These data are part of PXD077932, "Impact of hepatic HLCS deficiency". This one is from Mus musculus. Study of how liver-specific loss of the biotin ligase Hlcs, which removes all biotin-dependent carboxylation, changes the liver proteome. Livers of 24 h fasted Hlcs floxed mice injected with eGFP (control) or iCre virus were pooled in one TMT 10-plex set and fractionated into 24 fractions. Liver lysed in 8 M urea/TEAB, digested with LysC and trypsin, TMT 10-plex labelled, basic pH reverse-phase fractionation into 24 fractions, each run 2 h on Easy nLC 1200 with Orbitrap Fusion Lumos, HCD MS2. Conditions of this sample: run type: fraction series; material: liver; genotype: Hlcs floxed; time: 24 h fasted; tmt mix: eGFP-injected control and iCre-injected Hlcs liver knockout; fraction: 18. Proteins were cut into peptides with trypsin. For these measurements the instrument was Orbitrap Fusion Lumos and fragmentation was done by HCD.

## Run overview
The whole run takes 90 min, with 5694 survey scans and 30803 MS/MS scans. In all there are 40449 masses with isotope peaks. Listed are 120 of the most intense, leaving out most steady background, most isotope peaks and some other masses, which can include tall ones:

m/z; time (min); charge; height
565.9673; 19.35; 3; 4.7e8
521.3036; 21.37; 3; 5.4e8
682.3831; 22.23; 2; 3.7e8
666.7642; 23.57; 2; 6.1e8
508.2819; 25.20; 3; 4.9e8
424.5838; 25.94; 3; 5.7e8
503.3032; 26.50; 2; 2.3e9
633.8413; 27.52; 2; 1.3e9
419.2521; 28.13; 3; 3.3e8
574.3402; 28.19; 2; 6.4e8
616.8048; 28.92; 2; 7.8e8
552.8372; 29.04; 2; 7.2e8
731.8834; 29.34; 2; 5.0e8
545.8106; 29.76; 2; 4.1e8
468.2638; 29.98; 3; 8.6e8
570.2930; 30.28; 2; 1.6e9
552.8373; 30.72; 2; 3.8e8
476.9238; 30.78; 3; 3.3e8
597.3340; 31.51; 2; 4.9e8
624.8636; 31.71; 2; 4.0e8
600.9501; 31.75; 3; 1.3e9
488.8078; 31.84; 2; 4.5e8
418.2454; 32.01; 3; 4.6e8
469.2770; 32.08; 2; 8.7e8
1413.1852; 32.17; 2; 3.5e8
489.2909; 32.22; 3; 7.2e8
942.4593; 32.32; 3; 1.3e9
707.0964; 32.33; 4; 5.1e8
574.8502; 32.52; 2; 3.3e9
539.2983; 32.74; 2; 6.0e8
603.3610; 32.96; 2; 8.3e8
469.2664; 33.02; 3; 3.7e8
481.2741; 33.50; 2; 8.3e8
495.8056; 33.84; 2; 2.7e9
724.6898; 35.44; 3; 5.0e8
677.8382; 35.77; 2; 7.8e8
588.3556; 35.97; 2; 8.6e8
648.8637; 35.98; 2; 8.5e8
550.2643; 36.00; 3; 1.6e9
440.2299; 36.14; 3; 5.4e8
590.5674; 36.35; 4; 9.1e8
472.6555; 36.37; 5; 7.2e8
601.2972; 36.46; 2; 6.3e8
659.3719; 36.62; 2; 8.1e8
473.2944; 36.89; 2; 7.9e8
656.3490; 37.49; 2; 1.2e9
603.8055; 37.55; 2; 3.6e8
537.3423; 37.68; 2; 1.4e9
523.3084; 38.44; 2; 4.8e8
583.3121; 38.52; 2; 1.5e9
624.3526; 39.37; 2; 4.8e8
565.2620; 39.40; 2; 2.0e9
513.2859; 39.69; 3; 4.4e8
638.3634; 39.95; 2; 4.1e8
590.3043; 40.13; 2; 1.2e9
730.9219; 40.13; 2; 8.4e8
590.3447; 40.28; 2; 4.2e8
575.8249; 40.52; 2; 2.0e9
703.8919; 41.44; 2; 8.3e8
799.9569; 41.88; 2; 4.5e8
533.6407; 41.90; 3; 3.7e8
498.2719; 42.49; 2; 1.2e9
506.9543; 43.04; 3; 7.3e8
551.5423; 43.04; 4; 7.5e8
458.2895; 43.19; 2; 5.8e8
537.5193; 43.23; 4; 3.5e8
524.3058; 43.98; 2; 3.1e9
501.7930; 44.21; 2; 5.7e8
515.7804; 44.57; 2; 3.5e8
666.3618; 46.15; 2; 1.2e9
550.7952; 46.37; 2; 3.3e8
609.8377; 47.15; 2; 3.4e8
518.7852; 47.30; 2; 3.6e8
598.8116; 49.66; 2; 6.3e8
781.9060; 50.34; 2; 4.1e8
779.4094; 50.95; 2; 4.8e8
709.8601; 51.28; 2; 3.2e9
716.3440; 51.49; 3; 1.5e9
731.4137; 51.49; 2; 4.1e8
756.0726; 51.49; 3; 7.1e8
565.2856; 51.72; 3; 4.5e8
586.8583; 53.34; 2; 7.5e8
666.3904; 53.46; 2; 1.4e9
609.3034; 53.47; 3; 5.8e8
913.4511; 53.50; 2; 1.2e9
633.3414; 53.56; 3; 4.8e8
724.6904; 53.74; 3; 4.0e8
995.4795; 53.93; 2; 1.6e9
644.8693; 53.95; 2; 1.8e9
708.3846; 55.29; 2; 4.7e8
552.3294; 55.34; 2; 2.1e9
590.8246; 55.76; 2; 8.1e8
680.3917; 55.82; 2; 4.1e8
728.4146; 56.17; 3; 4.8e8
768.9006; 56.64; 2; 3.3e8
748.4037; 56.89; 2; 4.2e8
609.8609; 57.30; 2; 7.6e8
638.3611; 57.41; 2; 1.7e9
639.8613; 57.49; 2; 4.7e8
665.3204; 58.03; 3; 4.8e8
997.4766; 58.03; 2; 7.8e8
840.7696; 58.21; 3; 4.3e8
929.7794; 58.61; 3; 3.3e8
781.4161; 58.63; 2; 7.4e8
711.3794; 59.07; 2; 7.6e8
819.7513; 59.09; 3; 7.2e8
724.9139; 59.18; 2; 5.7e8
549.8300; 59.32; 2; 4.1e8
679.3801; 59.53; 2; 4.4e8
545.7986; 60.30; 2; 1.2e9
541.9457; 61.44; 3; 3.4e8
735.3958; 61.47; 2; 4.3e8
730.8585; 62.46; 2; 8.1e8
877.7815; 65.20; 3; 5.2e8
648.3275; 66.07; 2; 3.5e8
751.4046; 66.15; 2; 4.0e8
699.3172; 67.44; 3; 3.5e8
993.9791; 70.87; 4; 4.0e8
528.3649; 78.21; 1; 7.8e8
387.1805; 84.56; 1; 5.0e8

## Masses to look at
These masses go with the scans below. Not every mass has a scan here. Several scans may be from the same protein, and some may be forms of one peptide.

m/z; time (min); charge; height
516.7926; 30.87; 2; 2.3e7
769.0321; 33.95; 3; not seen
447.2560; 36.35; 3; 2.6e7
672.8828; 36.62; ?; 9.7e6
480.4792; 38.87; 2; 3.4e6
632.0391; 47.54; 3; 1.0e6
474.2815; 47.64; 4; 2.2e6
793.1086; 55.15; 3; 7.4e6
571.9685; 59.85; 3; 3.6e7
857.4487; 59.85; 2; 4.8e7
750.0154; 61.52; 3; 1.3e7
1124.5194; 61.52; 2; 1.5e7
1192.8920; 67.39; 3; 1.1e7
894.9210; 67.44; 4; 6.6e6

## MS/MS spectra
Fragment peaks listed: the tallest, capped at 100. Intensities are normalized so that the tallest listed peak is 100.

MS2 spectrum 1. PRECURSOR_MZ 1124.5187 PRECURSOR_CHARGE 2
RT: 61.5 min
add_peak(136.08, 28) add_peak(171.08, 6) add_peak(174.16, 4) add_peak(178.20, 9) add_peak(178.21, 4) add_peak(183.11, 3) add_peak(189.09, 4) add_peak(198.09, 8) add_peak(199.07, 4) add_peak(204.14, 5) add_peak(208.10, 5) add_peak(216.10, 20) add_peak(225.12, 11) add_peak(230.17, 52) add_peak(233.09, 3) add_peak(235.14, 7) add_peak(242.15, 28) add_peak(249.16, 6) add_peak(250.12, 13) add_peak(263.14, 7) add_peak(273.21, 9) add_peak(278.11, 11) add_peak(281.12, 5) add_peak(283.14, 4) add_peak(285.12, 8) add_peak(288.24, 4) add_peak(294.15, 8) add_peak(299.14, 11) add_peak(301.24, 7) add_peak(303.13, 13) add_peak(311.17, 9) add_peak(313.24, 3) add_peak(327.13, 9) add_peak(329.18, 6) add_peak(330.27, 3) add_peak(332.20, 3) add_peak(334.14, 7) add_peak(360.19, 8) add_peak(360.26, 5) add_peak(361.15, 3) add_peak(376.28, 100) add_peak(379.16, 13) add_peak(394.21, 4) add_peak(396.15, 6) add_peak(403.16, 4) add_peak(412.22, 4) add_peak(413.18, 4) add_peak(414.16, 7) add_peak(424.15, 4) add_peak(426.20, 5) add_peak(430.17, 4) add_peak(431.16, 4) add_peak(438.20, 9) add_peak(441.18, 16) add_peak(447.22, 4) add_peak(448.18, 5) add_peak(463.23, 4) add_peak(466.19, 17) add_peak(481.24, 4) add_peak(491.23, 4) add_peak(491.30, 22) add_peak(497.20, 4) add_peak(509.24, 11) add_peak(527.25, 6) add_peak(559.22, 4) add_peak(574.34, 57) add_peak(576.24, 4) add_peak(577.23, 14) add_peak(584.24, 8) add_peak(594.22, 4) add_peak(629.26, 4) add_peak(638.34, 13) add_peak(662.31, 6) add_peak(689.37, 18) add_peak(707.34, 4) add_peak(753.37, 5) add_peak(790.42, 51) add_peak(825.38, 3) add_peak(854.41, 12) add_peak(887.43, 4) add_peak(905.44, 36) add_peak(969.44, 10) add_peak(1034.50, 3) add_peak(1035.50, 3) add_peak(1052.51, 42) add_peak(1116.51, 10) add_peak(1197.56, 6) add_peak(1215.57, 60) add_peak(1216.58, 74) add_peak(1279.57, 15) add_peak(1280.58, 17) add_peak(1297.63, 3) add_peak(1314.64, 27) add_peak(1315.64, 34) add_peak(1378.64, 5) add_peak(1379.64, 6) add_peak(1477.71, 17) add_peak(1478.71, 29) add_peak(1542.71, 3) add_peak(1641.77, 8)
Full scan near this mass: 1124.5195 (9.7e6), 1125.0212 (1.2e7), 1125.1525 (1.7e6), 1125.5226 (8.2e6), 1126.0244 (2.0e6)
Leading candidate: LQSTNYYVYFDTDM[Oxidation]DK[TMT6plex]
Assignment confidence: 0.99
Protein: All-trans-retinol 13,14-reductase (Retsat, Q64FW2)
Ion assignments: y1 (376.28), y8-64 isotope (1216.58), y8-64 (1215.57), y3-64 (574.34), tag ion (230.17), y5-64 (790.42), y7-64 (1052.51), y6-64 (905.44), y9-64 isotope (1315.64), y10-64 isotope (1478.71), b2 (242.15), immonium Y (136.08), y9-64 (1314.64), y2 (491.30), y4-64 (689.37), y8 isotope (1280.58), internal STNY (466.19), y10-64 (1477.71), internal NYY (441.18), y8 (1279.57), internal STN (303.13), y3 (638.34), internal TNY (379.16), y5 (854.41), b2-17 (225.12), y6 (969.44), y7 (1116.51), b3-18 (311.17), internal STN-18 (285.12), y9 isotope (1379.64), b5-17 (527.25), b3 (329.18), y4 (753.37), y9 (1378.64), internal YYV (426.20), b4-18 (412.22), b6 (707.34), internal TNY-18 (361.15)

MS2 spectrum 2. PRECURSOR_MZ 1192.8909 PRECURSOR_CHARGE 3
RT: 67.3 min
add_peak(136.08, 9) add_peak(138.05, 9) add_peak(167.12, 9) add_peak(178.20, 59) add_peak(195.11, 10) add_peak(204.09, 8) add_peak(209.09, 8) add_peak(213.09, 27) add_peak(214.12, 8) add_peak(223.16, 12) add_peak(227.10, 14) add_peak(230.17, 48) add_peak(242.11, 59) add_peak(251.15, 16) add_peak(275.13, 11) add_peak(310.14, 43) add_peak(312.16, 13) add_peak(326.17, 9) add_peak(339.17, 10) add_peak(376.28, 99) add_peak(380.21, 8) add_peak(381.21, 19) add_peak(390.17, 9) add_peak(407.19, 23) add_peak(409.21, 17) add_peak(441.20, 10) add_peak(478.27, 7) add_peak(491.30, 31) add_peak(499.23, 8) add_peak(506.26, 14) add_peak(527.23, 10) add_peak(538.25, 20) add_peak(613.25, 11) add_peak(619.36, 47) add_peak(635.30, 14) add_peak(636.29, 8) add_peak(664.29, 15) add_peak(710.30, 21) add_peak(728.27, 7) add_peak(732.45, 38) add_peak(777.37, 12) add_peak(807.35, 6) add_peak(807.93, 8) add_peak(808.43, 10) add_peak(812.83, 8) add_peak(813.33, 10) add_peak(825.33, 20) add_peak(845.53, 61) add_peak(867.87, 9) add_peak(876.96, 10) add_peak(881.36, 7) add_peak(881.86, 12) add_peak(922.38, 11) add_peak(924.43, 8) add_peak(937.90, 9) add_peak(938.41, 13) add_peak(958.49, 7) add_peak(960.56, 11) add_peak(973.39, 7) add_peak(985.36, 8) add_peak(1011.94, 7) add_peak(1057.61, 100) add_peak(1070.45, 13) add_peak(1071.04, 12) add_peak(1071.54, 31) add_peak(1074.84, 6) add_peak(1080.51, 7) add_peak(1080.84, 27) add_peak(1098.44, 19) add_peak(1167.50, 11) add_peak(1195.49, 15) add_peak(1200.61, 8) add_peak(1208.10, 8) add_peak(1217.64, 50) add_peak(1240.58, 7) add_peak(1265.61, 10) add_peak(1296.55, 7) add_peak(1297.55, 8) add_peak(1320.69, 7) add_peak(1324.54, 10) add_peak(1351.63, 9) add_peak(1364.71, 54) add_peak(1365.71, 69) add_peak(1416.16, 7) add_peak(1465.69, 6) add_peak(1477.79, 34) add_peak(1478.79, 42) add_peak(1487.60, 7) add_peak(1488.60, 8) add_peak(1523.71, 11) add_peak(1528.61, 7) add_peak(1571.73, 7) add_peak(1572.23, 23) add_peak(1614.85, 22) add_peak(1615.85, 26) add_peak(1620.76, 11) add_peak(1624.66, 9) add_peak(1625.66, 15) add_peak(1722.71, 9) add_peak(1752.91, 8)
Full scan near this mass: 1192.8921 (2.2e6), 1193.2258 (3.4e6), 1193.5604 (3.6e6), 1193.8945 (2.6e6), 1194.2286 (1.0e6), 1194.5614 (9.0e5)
Leading candidate: [Acetyl]-AQPPPDVEGDDC[Carbamidomethyl]LPEYHHLFC[Carbamidomethyl]PDLLQDK[TMT6plex]
Assignment confidence: 0.99
Protein: Peroxisomal 2,4-dienoyl-CoA reductase [(3E)-enoyl-CoA-producing] (Decr2, Q9WV68)
Ion assignments: y7 (1057.61), y1 (376.28), y9 isotope (1365.71), y5 (845.53), b2 (242.11), y9 (1364.71), y8 (1217.64), tag ion (230.17), y3 (619.36), internal PPD (310.14), y10 isotope (1478.79), y4 (732.45), y10 (1477.79), y2 (491.30), y15^2 isotope (1071.54), y11 isotope (1615.85), internal PPPD (407.19), y11 (1614.85), internal PPDVE (538.25), internal PPDV (409.21), internal PEYHH (664.29), internal PPPDV (506.26), internal PPPDVE (635.30), internal PDV (312.16), y15^2 (1071.04), internal PEYHHL (777.37), y6 (960.56), internal PDVEGD (613.25), b3 (339.17), y11^2 isotope (808.43), internal PDVE (441.20), internal PEYH (527.23), internal PEY (390.17), immonium Y (136.08), internal PDL (326.17), y8-17 (1200.61), a2 (214.12), y11^2 (807.93), b17-17^2 (973.39)

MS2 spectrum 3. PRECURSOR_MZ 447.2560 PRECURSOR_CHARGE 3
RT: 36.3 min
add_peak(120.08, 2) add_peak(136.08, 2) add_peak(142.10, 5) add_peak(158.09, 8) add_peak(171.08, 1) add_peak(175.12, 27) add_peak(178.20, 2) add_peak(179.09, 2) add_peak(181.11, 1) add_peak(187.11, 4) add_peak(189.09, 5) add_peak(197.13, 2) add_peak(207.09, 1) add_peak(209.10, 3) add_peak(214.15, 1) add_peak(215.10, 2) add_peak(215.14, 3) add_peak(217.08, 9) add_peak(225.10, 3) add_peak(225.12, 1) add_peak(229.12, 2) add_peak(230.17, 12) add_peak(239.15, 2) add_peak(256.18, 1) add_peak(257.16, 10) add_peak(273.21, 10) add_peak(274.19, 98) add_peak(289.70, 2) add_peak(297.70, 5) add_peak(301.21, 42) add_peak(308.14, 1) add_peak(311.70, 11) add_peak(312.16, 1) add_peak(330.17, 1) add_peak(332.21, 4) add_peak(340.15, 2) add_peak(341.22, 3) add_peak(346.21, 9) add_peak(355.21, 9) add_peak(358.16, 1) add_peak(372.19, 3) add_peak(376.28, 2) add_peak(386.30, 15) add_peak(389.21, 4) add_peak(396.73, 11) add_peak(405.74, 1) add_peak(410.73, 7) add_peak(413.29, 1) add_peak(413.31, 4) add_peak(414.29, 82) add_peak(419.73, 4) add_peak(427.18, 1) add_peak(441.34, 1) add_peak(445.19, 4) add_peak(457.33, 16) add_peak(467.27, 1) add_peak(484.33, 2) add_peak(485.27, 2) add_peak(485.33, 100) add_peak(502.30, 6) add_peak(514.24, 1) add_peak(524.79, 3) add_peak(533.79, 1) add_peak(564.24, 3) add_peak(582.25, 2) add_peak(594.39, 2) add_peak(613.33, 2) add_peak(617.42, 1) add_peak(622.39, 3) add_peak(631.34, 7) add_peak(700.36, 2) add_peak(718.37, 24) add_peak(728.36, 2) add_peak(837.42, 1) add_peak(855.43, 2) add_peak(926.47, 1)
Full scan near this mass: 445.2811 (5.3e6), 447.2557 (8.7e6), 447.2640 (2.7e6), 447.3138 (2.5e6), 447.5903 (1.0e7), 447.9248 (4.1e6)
Leading candidate: [TMT6plex]-ALAHSELDVR
Assignment confidence: 0.99
Protein: Serine protease hepsin (Hpn, O35453)
Ion assignments: b3 (485.33), y2 (274.19), b2 (414.29), b1 (301.21), y1 (175.12), y6 (718.37), a3 (457.33), a2 (386.30), tag ion (230.17), b4^2 (311.70), a1 (273.21), y2-17 (257.16), b5^2 (355.21), b5-18^2 (346.21), internal SE (217.08), y1-17 (158.09), b6-18^2 (410.73), y5 (631.34), y4 (502.30), internal SE-28 (189.09), internal DV-28 (187.11), internal SELD (445.19), y3 (389.21), b6^2 (419.73), b4 (622.39), b8-18^2 (524.79), internal HS (225.10), y3-17 (372.19), internal AH (209.10), y6-18 (700.36), a4 (594.39), internal ELD-18 (340.15), y7 (855.43), y4-17 (485.27), internal DV (215.10), internal LD (229.12), y5-18 (613.33), y2-18 (256.18), y7-18 (837.42), b8^2 (533.79), internal AH-28 (181.11), y8 (926.47), internal SEL (330.17), internal HS-18 (207.09), b7-18^2 (467.27), internal ELD (358.16), internal SEL-18 (312.16)

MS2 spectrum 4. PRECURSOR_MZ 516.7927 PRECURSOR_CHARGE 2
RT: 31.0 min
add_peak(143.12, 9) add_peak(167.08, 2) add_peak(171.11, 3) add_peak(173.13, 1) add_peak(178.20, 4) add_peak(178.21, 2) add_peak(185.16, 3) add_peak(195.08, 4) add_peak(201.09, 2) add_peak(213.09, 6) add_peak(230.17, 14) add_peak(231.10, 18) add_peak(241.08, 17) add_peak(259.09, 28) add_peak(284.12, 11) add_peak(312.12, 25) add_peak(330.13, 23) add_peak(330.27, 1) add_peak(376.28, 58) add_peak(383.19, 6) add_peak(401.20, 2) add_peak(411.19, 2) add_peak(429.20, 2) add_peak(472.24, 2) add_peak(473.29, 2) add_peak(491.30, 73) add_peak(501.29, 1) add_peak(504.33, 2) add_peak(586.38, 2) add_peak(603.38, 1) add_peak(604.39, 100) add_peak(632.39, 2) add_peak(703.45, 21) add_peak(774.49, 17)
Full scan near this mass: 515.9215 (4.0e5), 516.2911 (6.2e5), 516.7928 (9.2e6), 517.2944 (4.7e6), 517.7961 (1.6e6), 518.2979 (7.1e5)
Leading candidate: EEAVIDK[TMT6plex]
Assignment confidence: 0.98
Protein: All-trans-retinol 13,14-reductase (Retsat, Q64FW2) (or a close relative)
Ion assignments: y3 (604.39), y2 (491.30), y1 (376.28), b2 (259.09), b3-18 (312.12), b3 (330.13), y4 (703.45), a2 (231.10), b2-18 (241.08), y5 (774.49), tag ion (230.17), internal AV-28 (143.12), internal AV (171.11), a4 (401.20), internal EA (201.09), b4-18 (411.19), y2-18 (473.29), b4 (429.20), y3-18 (586.38)

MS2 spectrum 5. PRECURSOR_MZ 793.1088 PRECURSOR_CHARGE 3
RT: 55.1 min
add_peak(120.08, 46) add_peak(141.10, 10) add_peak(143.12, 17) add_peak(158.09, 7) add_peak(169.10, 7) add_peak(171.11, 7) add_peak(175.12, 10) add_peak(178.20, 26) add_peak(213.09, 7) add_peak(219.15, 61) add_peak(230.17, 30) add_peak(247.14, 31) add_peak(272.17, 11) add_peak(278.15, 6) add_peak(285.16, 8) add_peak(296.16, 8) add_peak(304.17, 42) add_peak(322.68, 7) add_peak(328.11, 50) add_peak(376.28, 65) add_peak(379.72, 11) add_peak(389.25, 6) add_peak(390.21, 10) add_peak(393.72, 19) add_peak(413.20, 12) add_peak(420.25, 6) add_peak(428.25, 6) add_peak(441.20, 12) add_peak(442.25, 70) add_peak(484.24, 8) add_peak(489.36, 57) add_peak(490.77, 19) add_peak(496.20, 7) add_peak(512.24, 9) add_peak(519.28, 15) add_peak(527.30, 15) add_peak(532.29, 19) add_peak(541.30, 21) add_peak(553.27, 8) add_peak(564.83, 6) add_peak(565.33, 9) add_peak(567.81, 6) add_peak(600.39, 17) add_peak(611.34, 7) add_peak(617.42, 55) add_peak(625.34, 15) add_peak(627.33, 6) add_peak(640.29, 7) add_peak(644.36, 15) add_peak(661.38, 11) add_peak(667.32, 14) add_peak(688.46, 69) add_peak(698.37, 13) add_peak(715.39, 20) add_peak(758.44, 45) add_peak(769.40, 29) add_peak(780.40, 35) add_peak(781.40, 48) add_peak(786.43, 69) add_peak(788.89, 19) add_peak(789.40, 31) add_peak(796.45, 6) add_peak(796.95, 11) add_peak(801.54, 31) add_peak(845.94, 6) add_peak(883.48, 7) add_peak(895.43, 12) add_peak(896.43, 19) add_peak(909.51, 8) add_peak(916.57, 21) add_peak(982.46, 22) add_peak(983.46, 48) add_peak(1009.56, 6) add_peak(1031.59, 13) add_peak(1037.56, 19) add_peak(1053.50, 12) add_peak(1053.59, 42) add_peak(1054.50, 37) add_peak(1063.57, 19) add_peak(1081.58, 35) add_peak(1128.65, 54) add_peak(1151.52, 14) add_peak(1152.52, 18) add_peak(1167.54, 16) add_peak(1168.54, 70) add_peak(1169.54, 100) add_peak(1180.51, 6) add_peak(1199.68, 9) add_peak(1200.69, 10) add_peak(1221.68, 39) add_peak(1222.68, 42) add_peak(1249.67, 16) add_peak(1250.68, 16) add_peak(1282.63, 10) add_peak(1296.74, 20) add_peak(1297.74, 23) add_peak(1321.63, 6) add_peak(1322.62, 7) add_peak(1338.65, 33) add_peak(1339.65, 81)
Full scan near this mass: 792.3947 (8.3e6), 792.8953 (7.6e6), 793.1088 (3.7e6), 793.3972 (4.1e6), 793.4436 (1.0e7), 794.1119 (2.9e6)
Leading candidate: [TMT6plex]-REEAAPPTPAPDDLAQLK[TMT6plex]
Assignment confidence: 0.99
Protein: Protein LYRIC (Mtdh, Q80WJ7)
Ion assignments: b6^2 (442.25), y4 (688.46), b5 (786.43), y1 (376.28), y2 (489.36), y3 (617.42), y8 (1128.65), internal PDD (328.11), a5 (758.44), a10 isotope (1222.68), a8 (1053.59), a10 (1221.68), b8 (1081.58), y5 (801.54), b13^2 isotope (789.40), tag ion (230.17), b5-17 (769.40), y10 isotope (1297.74), y6 (916.57), b8^2 (541.30), y10 (1296.74), b4 (715.39), b8-18^2 (532.29), b8-18 (1063.57), b13^2 (788.89), b5^2 (393.72), b7^2 (490.77), y3-17 (600.39), b10 isotope (1250.68), b10 (1249.67), b3 (644.36), b10^2 (625.34), y7 (1031.59), b4-17 (698.37), internal PDDL (441.20), y13^2 isotope (796.95), y9 isotope (1200.69), internal PDDLA (512.24), y9 (1199.68), y8^2 isotope (565.33), internal PPT (296.16), internal PAPDD (496.20), b6 (883.48), internal PDDLAQ (640.29), b3^2 (322.68), y8^2 (564.83), y13^2 (796.45), b3-17 (627.33), internal PPT-18 (278.15)

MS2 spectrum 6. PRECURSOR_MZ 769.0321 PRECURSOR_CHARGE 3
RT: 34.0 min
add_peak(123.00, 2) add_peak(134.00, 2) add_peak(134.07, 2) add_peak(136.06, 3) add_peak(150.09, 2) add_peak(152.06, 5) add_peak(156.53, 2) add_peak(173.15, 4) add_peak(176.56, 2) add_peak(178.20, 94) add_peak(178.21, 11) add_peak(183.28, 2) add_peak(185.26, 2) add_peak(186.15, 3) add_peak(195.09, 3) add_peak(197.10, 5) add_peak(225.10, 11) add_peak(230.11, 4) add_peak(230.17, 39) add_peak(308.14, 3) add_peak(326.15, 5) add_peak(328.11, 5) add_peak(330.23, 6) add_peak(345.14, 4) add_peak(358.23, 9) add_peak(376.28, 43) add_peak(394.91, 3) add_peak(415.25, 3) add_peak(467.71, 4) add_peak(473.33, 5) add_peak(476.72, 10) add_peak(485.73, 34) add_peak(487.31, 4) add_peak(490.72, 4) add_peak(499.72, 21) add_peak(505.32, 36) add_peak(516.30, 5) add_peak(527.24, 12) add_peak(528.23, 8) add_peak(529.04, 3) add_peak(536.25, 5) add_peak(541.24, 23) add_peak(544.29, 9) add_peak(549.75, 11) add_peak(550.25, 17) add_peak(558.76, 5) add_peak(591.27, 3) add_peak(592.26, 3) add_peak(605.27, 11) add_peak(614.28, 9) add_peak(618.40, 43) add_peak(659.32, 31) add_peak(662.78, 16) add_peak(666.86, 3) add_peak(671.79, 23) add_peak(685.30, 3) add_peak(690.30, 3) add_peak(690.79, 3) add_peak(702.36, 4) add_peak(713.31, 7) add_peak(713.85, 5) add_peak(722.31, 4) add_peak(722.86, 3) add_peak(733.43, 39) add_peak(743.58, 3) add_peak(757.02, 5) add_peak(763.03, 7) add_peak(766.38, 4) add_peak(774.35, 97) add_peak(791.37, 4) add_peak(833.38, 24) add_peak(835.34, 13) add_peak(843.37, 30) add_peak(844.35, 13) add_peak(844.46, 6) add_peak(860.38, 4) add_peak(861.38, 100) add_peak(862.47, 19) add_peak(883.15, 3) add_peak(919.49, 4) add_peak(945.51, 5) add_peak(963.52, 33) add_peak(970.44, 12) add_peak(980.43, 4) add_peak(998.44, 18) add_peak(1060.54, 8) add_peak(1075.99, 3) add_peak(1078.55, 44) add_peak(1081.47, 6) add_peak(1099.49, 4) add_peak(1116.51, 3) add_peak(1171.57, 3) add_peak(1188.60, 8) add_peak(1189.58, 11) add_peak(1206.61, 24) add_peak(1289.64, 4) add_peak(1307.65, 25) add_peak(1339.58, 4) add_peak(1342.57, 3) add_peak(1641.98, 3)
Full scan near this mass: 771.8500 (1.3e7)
Leading candidate: [TMT6plex]-QGEDN[Deamidated]SHTQDTEDLEK[TMT6plex]
Assignment confidence: 0.99
Protein: Protein LYRIC (Mtdh, Q80WJ7)
Ion assignments: b6 (861.38), b5 (774.35), y7 (1078.55), y3 (618.40), y1 (376.28), tag ion (230.17), y4 (733.43), y2 (505.32), y6 (963.52), b4 (659.32), b6-18 (843.37), y9 (1307.65), y8 (1206.61), a6 (833.38), b8-18^2 (541.24), b10^2 (671.79), b7^2 (499.72), y5 (862.47), b7 (998.44), b8^2 (550.25), b10-18^2 (662.78), b13^2 (844.35), b13-18^2 (835.34), a7 (970.44), y8-17 (1189.58), b9-18^2 (605.27), internal SH (225.10), b3 (544.29), b1 (358.23), b9^2 (614.28), y8-18 (1188.60), y7-18 (1060.54), precursor-18^3 (763.03), b11-18^2 (713.31), a1 (330.23), b8-18 (1081.47), y5-18 (844.46), y6-18 (945.51), a3 (516.30), y10-18^2 (713.85), internal SHT (326.15), internal SH-28 (197.10), b7-18 (980.43), y2-18 (487.31), y11^2 (766.38), internal TQ (230.11), b7-18^2 (490.72), internal TQD (345.14), b11^2 (722.31), y9-18 (1289.64), b8 (1099.49), b10 (1342.57), b2 (415.25), y10^2 (722.86), internal SHT-18 (308.14)

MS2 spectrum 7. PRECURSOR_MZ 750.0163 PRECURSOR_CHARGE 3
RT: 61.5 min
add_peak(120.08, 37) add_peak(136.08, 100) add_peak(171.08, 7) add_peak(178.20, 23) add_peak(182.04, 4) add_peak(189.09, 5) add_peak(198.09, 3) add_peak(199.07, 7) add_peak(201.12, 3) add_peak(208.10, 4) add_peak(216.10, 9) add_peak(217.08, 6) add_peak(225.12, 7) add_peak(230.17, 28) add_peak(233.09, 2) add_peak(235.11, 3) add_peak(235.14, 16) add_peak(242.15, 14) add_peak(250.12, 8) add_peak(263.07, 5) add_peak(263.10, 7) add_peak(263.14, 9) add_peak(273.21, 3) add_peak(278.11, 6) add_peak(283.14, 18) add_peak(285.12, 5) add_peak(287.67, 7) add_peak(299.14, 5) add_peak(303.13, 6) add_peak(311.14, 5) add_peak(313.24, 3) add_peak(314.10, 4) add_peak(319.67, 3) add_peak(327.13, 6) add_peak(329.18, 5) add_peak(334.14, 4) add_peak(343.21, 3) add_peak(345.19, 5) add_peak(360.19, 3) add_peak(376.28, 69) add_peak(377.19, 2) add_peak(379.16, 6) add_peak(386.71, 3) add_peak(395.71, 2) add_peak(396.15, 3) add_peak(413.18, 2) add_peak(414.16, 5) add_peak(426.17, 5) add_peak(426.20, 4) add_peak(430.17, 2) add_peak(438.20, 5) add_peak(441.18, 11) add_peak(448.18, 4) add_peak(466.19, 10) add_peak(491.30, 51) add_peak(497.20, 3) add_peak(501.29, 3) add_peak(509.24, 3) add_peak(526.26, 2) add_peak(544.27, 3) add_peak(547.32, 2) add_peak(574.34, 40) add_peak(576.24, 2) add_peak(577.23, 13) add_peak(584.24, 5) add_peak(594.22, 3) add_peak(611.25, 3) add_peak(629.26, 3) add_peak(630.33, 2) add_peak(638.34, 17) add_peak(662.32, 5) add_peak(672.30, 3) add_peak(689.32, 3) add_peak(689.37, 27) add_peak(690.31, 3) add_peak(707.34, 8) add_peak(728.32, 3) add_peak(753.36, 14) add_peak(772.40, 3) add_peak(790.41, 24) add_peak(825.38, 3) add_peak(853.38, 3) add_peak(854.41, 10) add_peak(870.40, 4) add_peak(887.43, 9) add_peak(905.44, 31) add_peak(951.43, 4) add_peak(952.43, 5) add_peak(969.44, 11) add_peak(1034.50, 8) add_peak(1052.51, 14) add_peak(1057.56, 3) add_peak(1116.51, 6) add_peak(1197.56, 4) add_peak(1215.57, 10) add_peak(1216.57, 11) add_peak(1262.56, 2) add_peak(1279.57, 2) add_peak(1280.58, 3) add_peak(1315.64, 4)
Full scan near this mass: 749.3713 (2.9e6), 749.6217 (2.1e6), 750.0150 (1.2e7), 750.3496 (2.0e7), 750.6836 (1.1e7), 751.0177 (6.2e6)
The same neutral mass as scan 1, in a different charge state and at about the same time. Shared peaks include that scan's y1, y2, y3, y4, y5, y6, y7 and y8.
Leading candidate: LQSTNYYVYFDTDM[Oxidation]DK[TMT6plex]
Assignment confidence: 0.99
Protein: All-trans-retinol 13,14-reductase (Retsat, Q64FW2)
Ion assignments: immonium Y (136.08), y1 (376.28), y2 (491.30), y3-64 (574.34), immonium F (120.08), y6-64 (905.44), tag ion (230.17), y4-64 (689.37), y5-64 (790.41), internal YF-28 (283.14), y3 (638.34), internal YV-28 (235.14), y4 (753.36), y7-64 (1052.51), b2 (242.15), internal NYY (441.18), y6 (969.44), y8-64 isotope (1216.57), internal STNY (466.19), y5 (854.41), y8-64 (1215.57), internal YV (263.14), internal QS (216.10), internal NY-28 (250.12), b6 (707.34), y3-64^2 (287.67), internal DT-18 (199.07), internal FD (263.10), b2-17 (225.12), internal ST-18 (171.08), y7 (1116.51), internal YY (327.13), internal TNY (379.16), internal NY (278.11), internal STN (303.13), internal DT (217.08), b8-17 (952.43), internal YY-28 (299.14), internal YF (311.14), b3 (329.18), internal YFD (426.17), internal DM[Oxidation] (263.07), internal ST (189.09), internal STN-18 (285.12), y4-64^2 (345.19), internal YYV (426.20), y6-18 (951.43), b7 (870.40), internal QS-18 (198.09), b5 (544.27), b7-17 (853.38), y3^2 (319.67), b6-17 (690.31), b6-18 (689.32), y8 isotope (1280.58), internal FD-28 (235.11), y4^2 (377.19), y8 (1279.57), b5-18 (526.26)

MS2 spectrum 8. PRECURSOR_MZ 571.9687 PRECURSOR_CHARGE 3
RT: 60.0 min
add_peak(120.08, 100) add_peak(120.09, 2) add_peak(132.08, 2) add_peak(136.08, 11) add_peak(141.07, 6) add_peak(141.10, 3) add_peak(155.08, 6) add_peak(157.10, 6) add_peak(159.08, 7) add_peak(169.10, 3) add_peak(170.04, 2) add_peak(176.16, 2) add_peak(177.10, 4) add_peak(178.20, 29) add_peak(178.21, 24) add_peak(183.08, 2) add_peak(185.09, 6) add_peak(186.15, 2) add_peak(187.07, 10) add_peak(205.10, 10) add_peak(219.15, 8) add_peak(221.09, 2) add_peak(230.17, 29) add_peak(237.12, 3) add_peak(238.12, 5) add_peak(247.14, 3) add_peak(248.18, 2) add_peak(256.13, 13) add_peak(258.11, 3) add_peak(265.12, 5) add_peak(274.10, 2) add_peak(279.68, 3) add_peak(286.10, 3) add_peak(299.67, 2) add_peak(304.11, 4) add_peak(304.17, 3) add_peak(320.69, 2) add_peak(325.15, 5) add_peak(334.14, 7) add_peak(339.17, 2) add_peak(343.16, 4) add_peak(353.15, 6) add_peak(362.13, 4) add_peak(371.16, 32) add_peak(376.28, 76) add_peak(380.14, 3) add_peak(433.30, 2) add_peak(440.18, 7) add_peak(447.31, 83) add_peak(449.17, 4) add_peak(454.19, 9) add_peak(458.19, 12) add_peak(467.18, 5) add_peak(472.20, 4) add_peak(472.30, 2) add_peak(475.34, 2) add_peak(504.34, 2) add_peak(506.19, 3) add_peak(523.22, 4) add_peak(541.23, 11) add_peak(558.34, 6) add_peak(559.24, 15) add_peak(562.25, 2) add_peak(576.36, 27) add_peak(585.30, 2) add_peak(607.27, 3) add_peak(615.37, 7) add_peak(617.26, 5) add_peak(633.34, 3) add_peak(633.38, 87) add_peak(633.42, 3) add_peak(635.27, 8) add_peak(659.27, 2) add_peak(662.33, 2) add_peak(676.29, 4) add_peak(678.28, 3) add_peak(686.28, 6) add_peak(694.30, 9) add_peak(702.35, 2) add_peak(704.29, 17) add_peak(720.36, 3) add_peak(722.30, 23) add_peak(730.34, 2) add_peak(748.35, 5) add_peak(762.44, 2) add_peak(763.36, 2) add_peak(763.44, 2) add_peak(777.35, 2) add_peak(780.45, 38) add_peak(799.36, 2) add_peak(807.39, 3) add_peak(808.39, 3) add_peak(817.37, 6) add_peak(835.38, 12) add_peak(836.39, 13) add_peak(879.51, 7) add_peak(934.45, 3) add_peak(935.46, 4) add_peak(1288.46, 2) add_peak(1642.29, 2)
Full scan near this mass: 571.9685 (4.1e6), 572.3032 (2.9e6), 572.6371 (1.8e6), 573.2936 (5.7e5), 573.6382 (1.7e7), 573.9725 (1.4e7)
Leading candidate: SPASDTYIVFGEAK[TMT6plex]
Assignment confidence: 0.99
Protein: Nascent polypeptide-associated complex subunit alpha (Naca, Q60817)
Ion assignments: immonium F (120.08), y4 (633.38), y2 (447.31), y1 (376.28), y5 (780.45), internal PASD (371.16), tag ion (230.17), y3 (576.36), b7 (722.30), b7-18 (704.29), b6 (559.24), b3 (256.13), b8 isotope (836.39), b8 (835.38), b5 (458.19), b6-18 (541.23), immonium Y (136.08), internal FG (205.10), internal GE (187.07), a7 (694.30), internal VF-28 (219.15), internal PASDTY (635.27), y6 (879.51), b5-18 (440.18), internal FGE (334.14), y4-18 (615.37), internal AS (159.08), internal AS-18 (141.07), b2 (185.09), y3-18 (558.34), b8-18 (817.37), a2 (157.10), internal SDTY (467.18), b3-18 (238.12), b4-18 (325.15), internal TY (265.12), internal PASDT (472.20), internal FG-28 (177.10), internal DTY-18 (362.13), internal SDT (304.11), b4 (343.16), internal PA-28 (141.10), internal VFG (304.17), internal VF (247.14), b9 (934.45), internal PA (169.10), internal TY-28 (237.12), y3-18^2 (279.68), internal DTY (380.14), a8 (807.39), internal SDT-18 (286.10), internal GEA (258.11), internal ASD (274.10), y5-18 (762.44)

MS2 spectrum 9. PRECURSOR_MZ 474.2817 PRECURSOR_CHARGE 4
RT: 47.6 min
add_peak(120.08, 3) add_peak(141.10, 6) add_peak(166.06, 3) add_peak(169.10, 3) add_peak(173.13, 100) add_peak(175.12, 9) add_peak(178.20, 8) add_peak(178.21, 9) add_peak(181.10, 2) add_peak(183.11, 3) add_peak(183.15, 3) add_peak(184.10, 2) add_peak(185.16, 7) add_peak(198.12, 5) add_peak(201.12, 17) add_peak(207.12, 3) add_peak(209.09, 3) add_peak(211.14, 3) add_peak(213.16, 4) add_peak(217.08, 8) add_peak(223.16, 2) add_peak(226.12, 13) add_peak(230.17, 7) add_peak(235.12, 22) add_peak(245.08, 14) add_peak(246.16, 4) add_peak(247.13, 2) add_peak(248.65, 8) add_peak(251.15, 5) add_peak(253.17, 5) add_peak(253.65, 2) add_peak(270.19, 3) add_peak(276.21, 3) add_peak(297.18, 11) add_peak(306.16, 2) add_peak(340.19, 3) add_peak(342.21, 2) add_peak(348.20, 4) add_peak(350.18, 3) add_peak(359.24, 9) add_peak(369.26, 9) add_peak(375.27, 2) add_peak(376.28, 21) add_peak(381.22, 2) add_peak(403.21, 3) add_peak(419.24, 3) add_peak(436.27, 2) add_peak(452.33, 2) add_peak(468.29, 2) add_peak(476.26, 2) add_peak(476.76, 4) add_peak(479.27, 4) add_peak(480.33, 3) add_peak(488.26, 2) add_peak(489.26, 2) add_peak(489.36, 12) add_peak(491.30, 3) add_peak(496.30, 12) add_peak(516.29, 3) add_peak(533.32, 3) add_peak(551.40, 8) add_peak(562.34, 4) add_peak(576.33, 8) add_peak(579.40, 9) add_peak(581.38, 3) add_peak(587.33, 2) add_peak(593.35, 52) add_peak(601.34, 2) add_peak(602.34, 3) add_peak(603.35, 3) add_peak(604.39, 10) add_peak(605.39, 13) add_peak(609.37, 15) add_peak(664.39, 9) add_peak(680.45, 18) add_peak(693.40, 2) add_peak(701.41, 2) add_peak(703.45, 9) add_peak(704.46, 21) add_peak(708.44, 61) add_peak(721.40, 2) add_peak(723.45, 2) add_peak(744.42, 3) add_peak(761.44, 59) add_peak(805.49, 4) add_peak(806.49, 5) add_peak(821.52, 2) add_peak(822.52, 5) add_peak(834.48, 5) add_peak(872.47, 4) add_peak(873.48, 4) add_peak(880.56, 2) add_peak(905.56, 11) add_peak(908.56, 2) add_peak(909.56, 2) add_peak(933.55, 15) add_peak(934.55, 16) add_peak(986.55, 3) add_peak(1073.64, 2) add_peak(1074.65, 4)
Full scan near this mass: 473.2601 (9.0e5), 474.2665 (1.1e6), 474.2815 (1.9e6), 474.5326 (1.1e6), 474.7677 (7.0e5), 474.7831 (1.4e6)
Leading candidate: SIVIRPLEPQPAPHLAR
Assignment confidence: 0.99
Protein: 116 kDa U5 small nuclear ribonucleoprotein component (Eftud2, O08810)
Ion assignments: a2 (173.13), y7 (761.44), y5 (593.35), b2 (201.12), y4 (496.30), y5^2 (297.18), internal VIR (369.26), y3 (359.24), y1 (175.12), y6 (664.39), y4^2 (248.65), y5-17 (576.33), y2 (246.16), y8-17 isotope (873.48), internal PHL (348.20), y4-17 (479.27), y8-17 (872.47), internal PLE (340.19), internal PAPH (403.21), internal PAPHL (516.29), internal APHL (419.24), y7-17 (744.42), y9 (986.55), internal IRPL (480.33), b2-18 (183.11), a8 (880.56), b8 isotope (909.56), internal PAPHLA (587.33), b8 (908.56), y7^2 (381.22), y3-17 (342.21), internal APH (306.16)

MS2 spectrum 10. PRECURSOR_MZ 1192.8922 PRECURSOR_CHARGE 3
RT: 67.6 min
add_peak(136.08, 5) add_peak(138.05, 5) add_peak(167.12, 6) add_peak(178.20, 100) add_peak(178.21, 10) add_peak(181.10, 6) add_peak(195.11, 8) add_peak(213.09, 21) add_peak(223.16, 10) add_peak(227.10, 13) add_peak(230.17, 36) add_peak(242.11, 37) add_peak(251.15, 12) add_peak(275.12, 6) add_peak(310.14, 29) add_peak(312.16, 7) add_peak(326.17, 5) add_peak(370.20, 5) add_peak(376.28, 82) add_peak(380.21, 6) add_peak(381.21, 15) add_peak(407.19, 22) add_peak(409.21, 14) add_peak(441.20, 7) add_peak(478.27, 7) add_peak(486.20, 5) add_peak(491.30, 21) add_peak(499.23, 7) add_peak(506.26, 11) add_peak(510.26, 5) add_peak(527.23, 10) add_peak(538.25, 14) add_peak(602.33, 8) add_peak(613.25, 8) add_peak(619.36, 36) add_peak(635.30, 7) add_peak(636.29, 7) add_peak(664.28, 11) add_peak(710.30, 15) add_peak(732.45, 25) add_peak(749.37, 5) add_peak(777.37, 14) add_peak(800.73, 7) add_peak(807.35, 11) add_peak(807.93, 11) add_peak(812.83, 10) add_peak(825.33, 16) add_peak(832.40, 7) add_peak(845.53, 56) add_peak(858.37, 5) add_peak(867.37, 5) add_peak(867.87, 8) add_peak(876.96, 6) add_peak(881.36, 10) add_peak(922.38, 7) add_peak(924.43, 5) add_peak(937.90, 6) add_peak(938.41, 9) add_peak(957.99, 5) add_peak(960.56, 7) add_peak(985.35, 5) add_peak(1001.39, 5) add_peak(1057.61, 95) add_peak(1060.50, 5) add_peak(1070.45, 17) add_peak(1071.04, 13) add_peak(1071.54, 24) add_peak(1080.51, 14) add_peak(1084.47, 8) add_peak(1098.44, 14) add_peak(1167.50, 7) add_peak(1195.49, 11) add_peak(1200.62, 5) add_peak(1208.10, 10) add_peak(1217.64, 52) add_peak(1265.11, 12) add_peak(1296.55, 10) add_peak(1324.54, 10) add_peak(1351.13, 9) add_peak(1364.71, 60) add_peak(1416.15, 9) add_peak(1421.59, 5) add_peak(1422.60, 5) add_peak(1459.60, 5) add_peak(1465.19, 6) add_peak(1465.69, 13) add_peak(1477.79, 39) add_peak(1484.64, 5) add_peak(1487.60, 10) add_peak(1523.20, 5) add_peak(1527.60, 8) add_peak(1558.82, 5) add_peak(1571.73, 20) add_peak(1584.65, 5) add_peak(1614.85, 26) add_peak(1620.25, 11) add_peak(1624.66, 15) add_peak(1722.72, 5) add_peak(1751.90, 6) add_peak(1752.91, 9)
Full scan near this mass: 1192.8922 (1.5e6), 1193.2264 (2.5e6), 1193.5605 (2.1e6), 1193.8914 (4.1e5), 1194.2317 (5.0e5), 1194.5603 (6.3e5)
The same precursor as scan 2 and at about the same time. Shared peaks include that scan's y6, y7, y8, y9, y10, y11, y11^2 and y15^2.
Leading candidate: [Acetyl]-AQPPPDVEGDDC[Carbamidomethyl]LPEYHHLFC[Carbamidomethyl]PDLLQDK[TMT6plex]
Assignment confidence: 0.99
Protein: Peroxisomal 2,4-dienoyl-CoA reductase [(3E)-enoyl-CoA-producing] (Decr2, Q9WV68)
Ion assignments: y7 (1057.61), y1 (376.28), y9 (1364.71), y5 (845.53), y8 (1217.64), y10 (1477.79), b2 (242.11), tag ion (230.17), y3 (619.36), internal PPD (310.14), y11 (1614.85), y4 (732.45), y15^2 isotope (1071.54), internal PPPD (407.19), internal PD (213.09), y2 (491.30), internal PPDV (409.21), internal PEYHHL (777.37), internal PPDVE (538.25), internal PE (227.10), y15^2 (1071.04), y22^2 isotope (1465.69), y18^2 (1265.11), internal HL (251.15), internal PEYHH (664.28), y11^2 (807.93), internal PPPDV (506.26), internal HL-28 (223.16), internal PEYH (527.23), y20^2 (1351.13), y12 isotope (1752.91), y3-17 (602.33), internal PP (195.11), internal PDVEGD (613.25), internal PDVE (441.20), internal PPPDVE (635.30), y6 (960.56), internal PDV (312.16), y12 (1751.90), y22^2 (1465.19), internal PP-28 (167.12), internal HH (275.12), immonium Y (136.08), internal PDL (326.17), y8-17 (1200.62), y13^2 (957.99), internal DC[Carbamidomethyl]LP (486.20)

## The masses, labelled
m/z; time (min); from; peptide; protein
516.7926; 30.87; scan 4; EEAVIDK[TMT6plex]; Retsat (or a close relative)
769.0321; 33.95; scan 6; [TMT6plex]-QGEDN[Deamidated]SHTQDTEDLEK[TMT6plex]; Mtdh
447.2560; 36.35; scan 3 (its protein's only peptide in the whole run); [TMT6plex]-ALAHSELDVR; Hpn (rests on one peptide)
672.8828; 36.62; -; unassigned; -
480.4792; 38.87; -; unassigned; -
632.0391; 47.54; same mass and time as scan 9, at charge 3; SIVIRPLEPQPAPHLAR; Eftud2
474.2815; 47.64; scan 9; SIVIRPLEPQPAPHLAR; Eftud2
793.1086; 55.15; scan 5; [TMT6plex]-REEAAPPTPAPDDLAQLK[TMT6plex]; Mtdh
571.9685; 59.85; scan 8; SPASDTYIVFGEAK[TMT6plex]; Naca
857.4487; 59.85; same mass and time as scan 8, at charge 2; SPASDTYIVFGEAK[TMT6plex]; Naca
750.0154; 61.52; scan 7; LQSTNYYVYFDTDM[Oxidation]DK[TMT6plex]; Retsat
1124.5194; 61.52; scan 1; LQSTNYYVYFDTDM[Oxidation]DK[TMT6plex]; Retsat
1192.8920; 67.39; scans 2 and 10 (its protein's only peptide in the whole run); [Acetyl]-AQPPPDVEGDDC[Carbamidomethyl]LPEYHHLFC[Carbamidomethyl]PDLLQDK[TMT6plex]; Decr2 (rests on one peptide)
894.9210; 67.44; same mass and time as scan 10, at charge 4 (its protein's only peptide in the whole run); [Acetyl]-AQPPPDVEGDDC[Carbamidomethyl]LPEYHHLFC[Carbamidomethyl]PDLLQDK[TMT6plex]; Decr2 (rests on one peptide)

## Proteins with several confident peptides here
- Scans 1, 4 and 7: 2 peptides of All-trans-retinol 13,14-reductase (Retsat, Q64FW2). These scans cover residues 186-192 and 402-417 of its 609 residues. 1 of the peptides could also come from a close relative.
- Scans 5 and 6: 2 peptides of Protein LYRIC (Mtdh, Q80WJ7). These scans cover residues 89-106 and 449-464 of its 579 residues.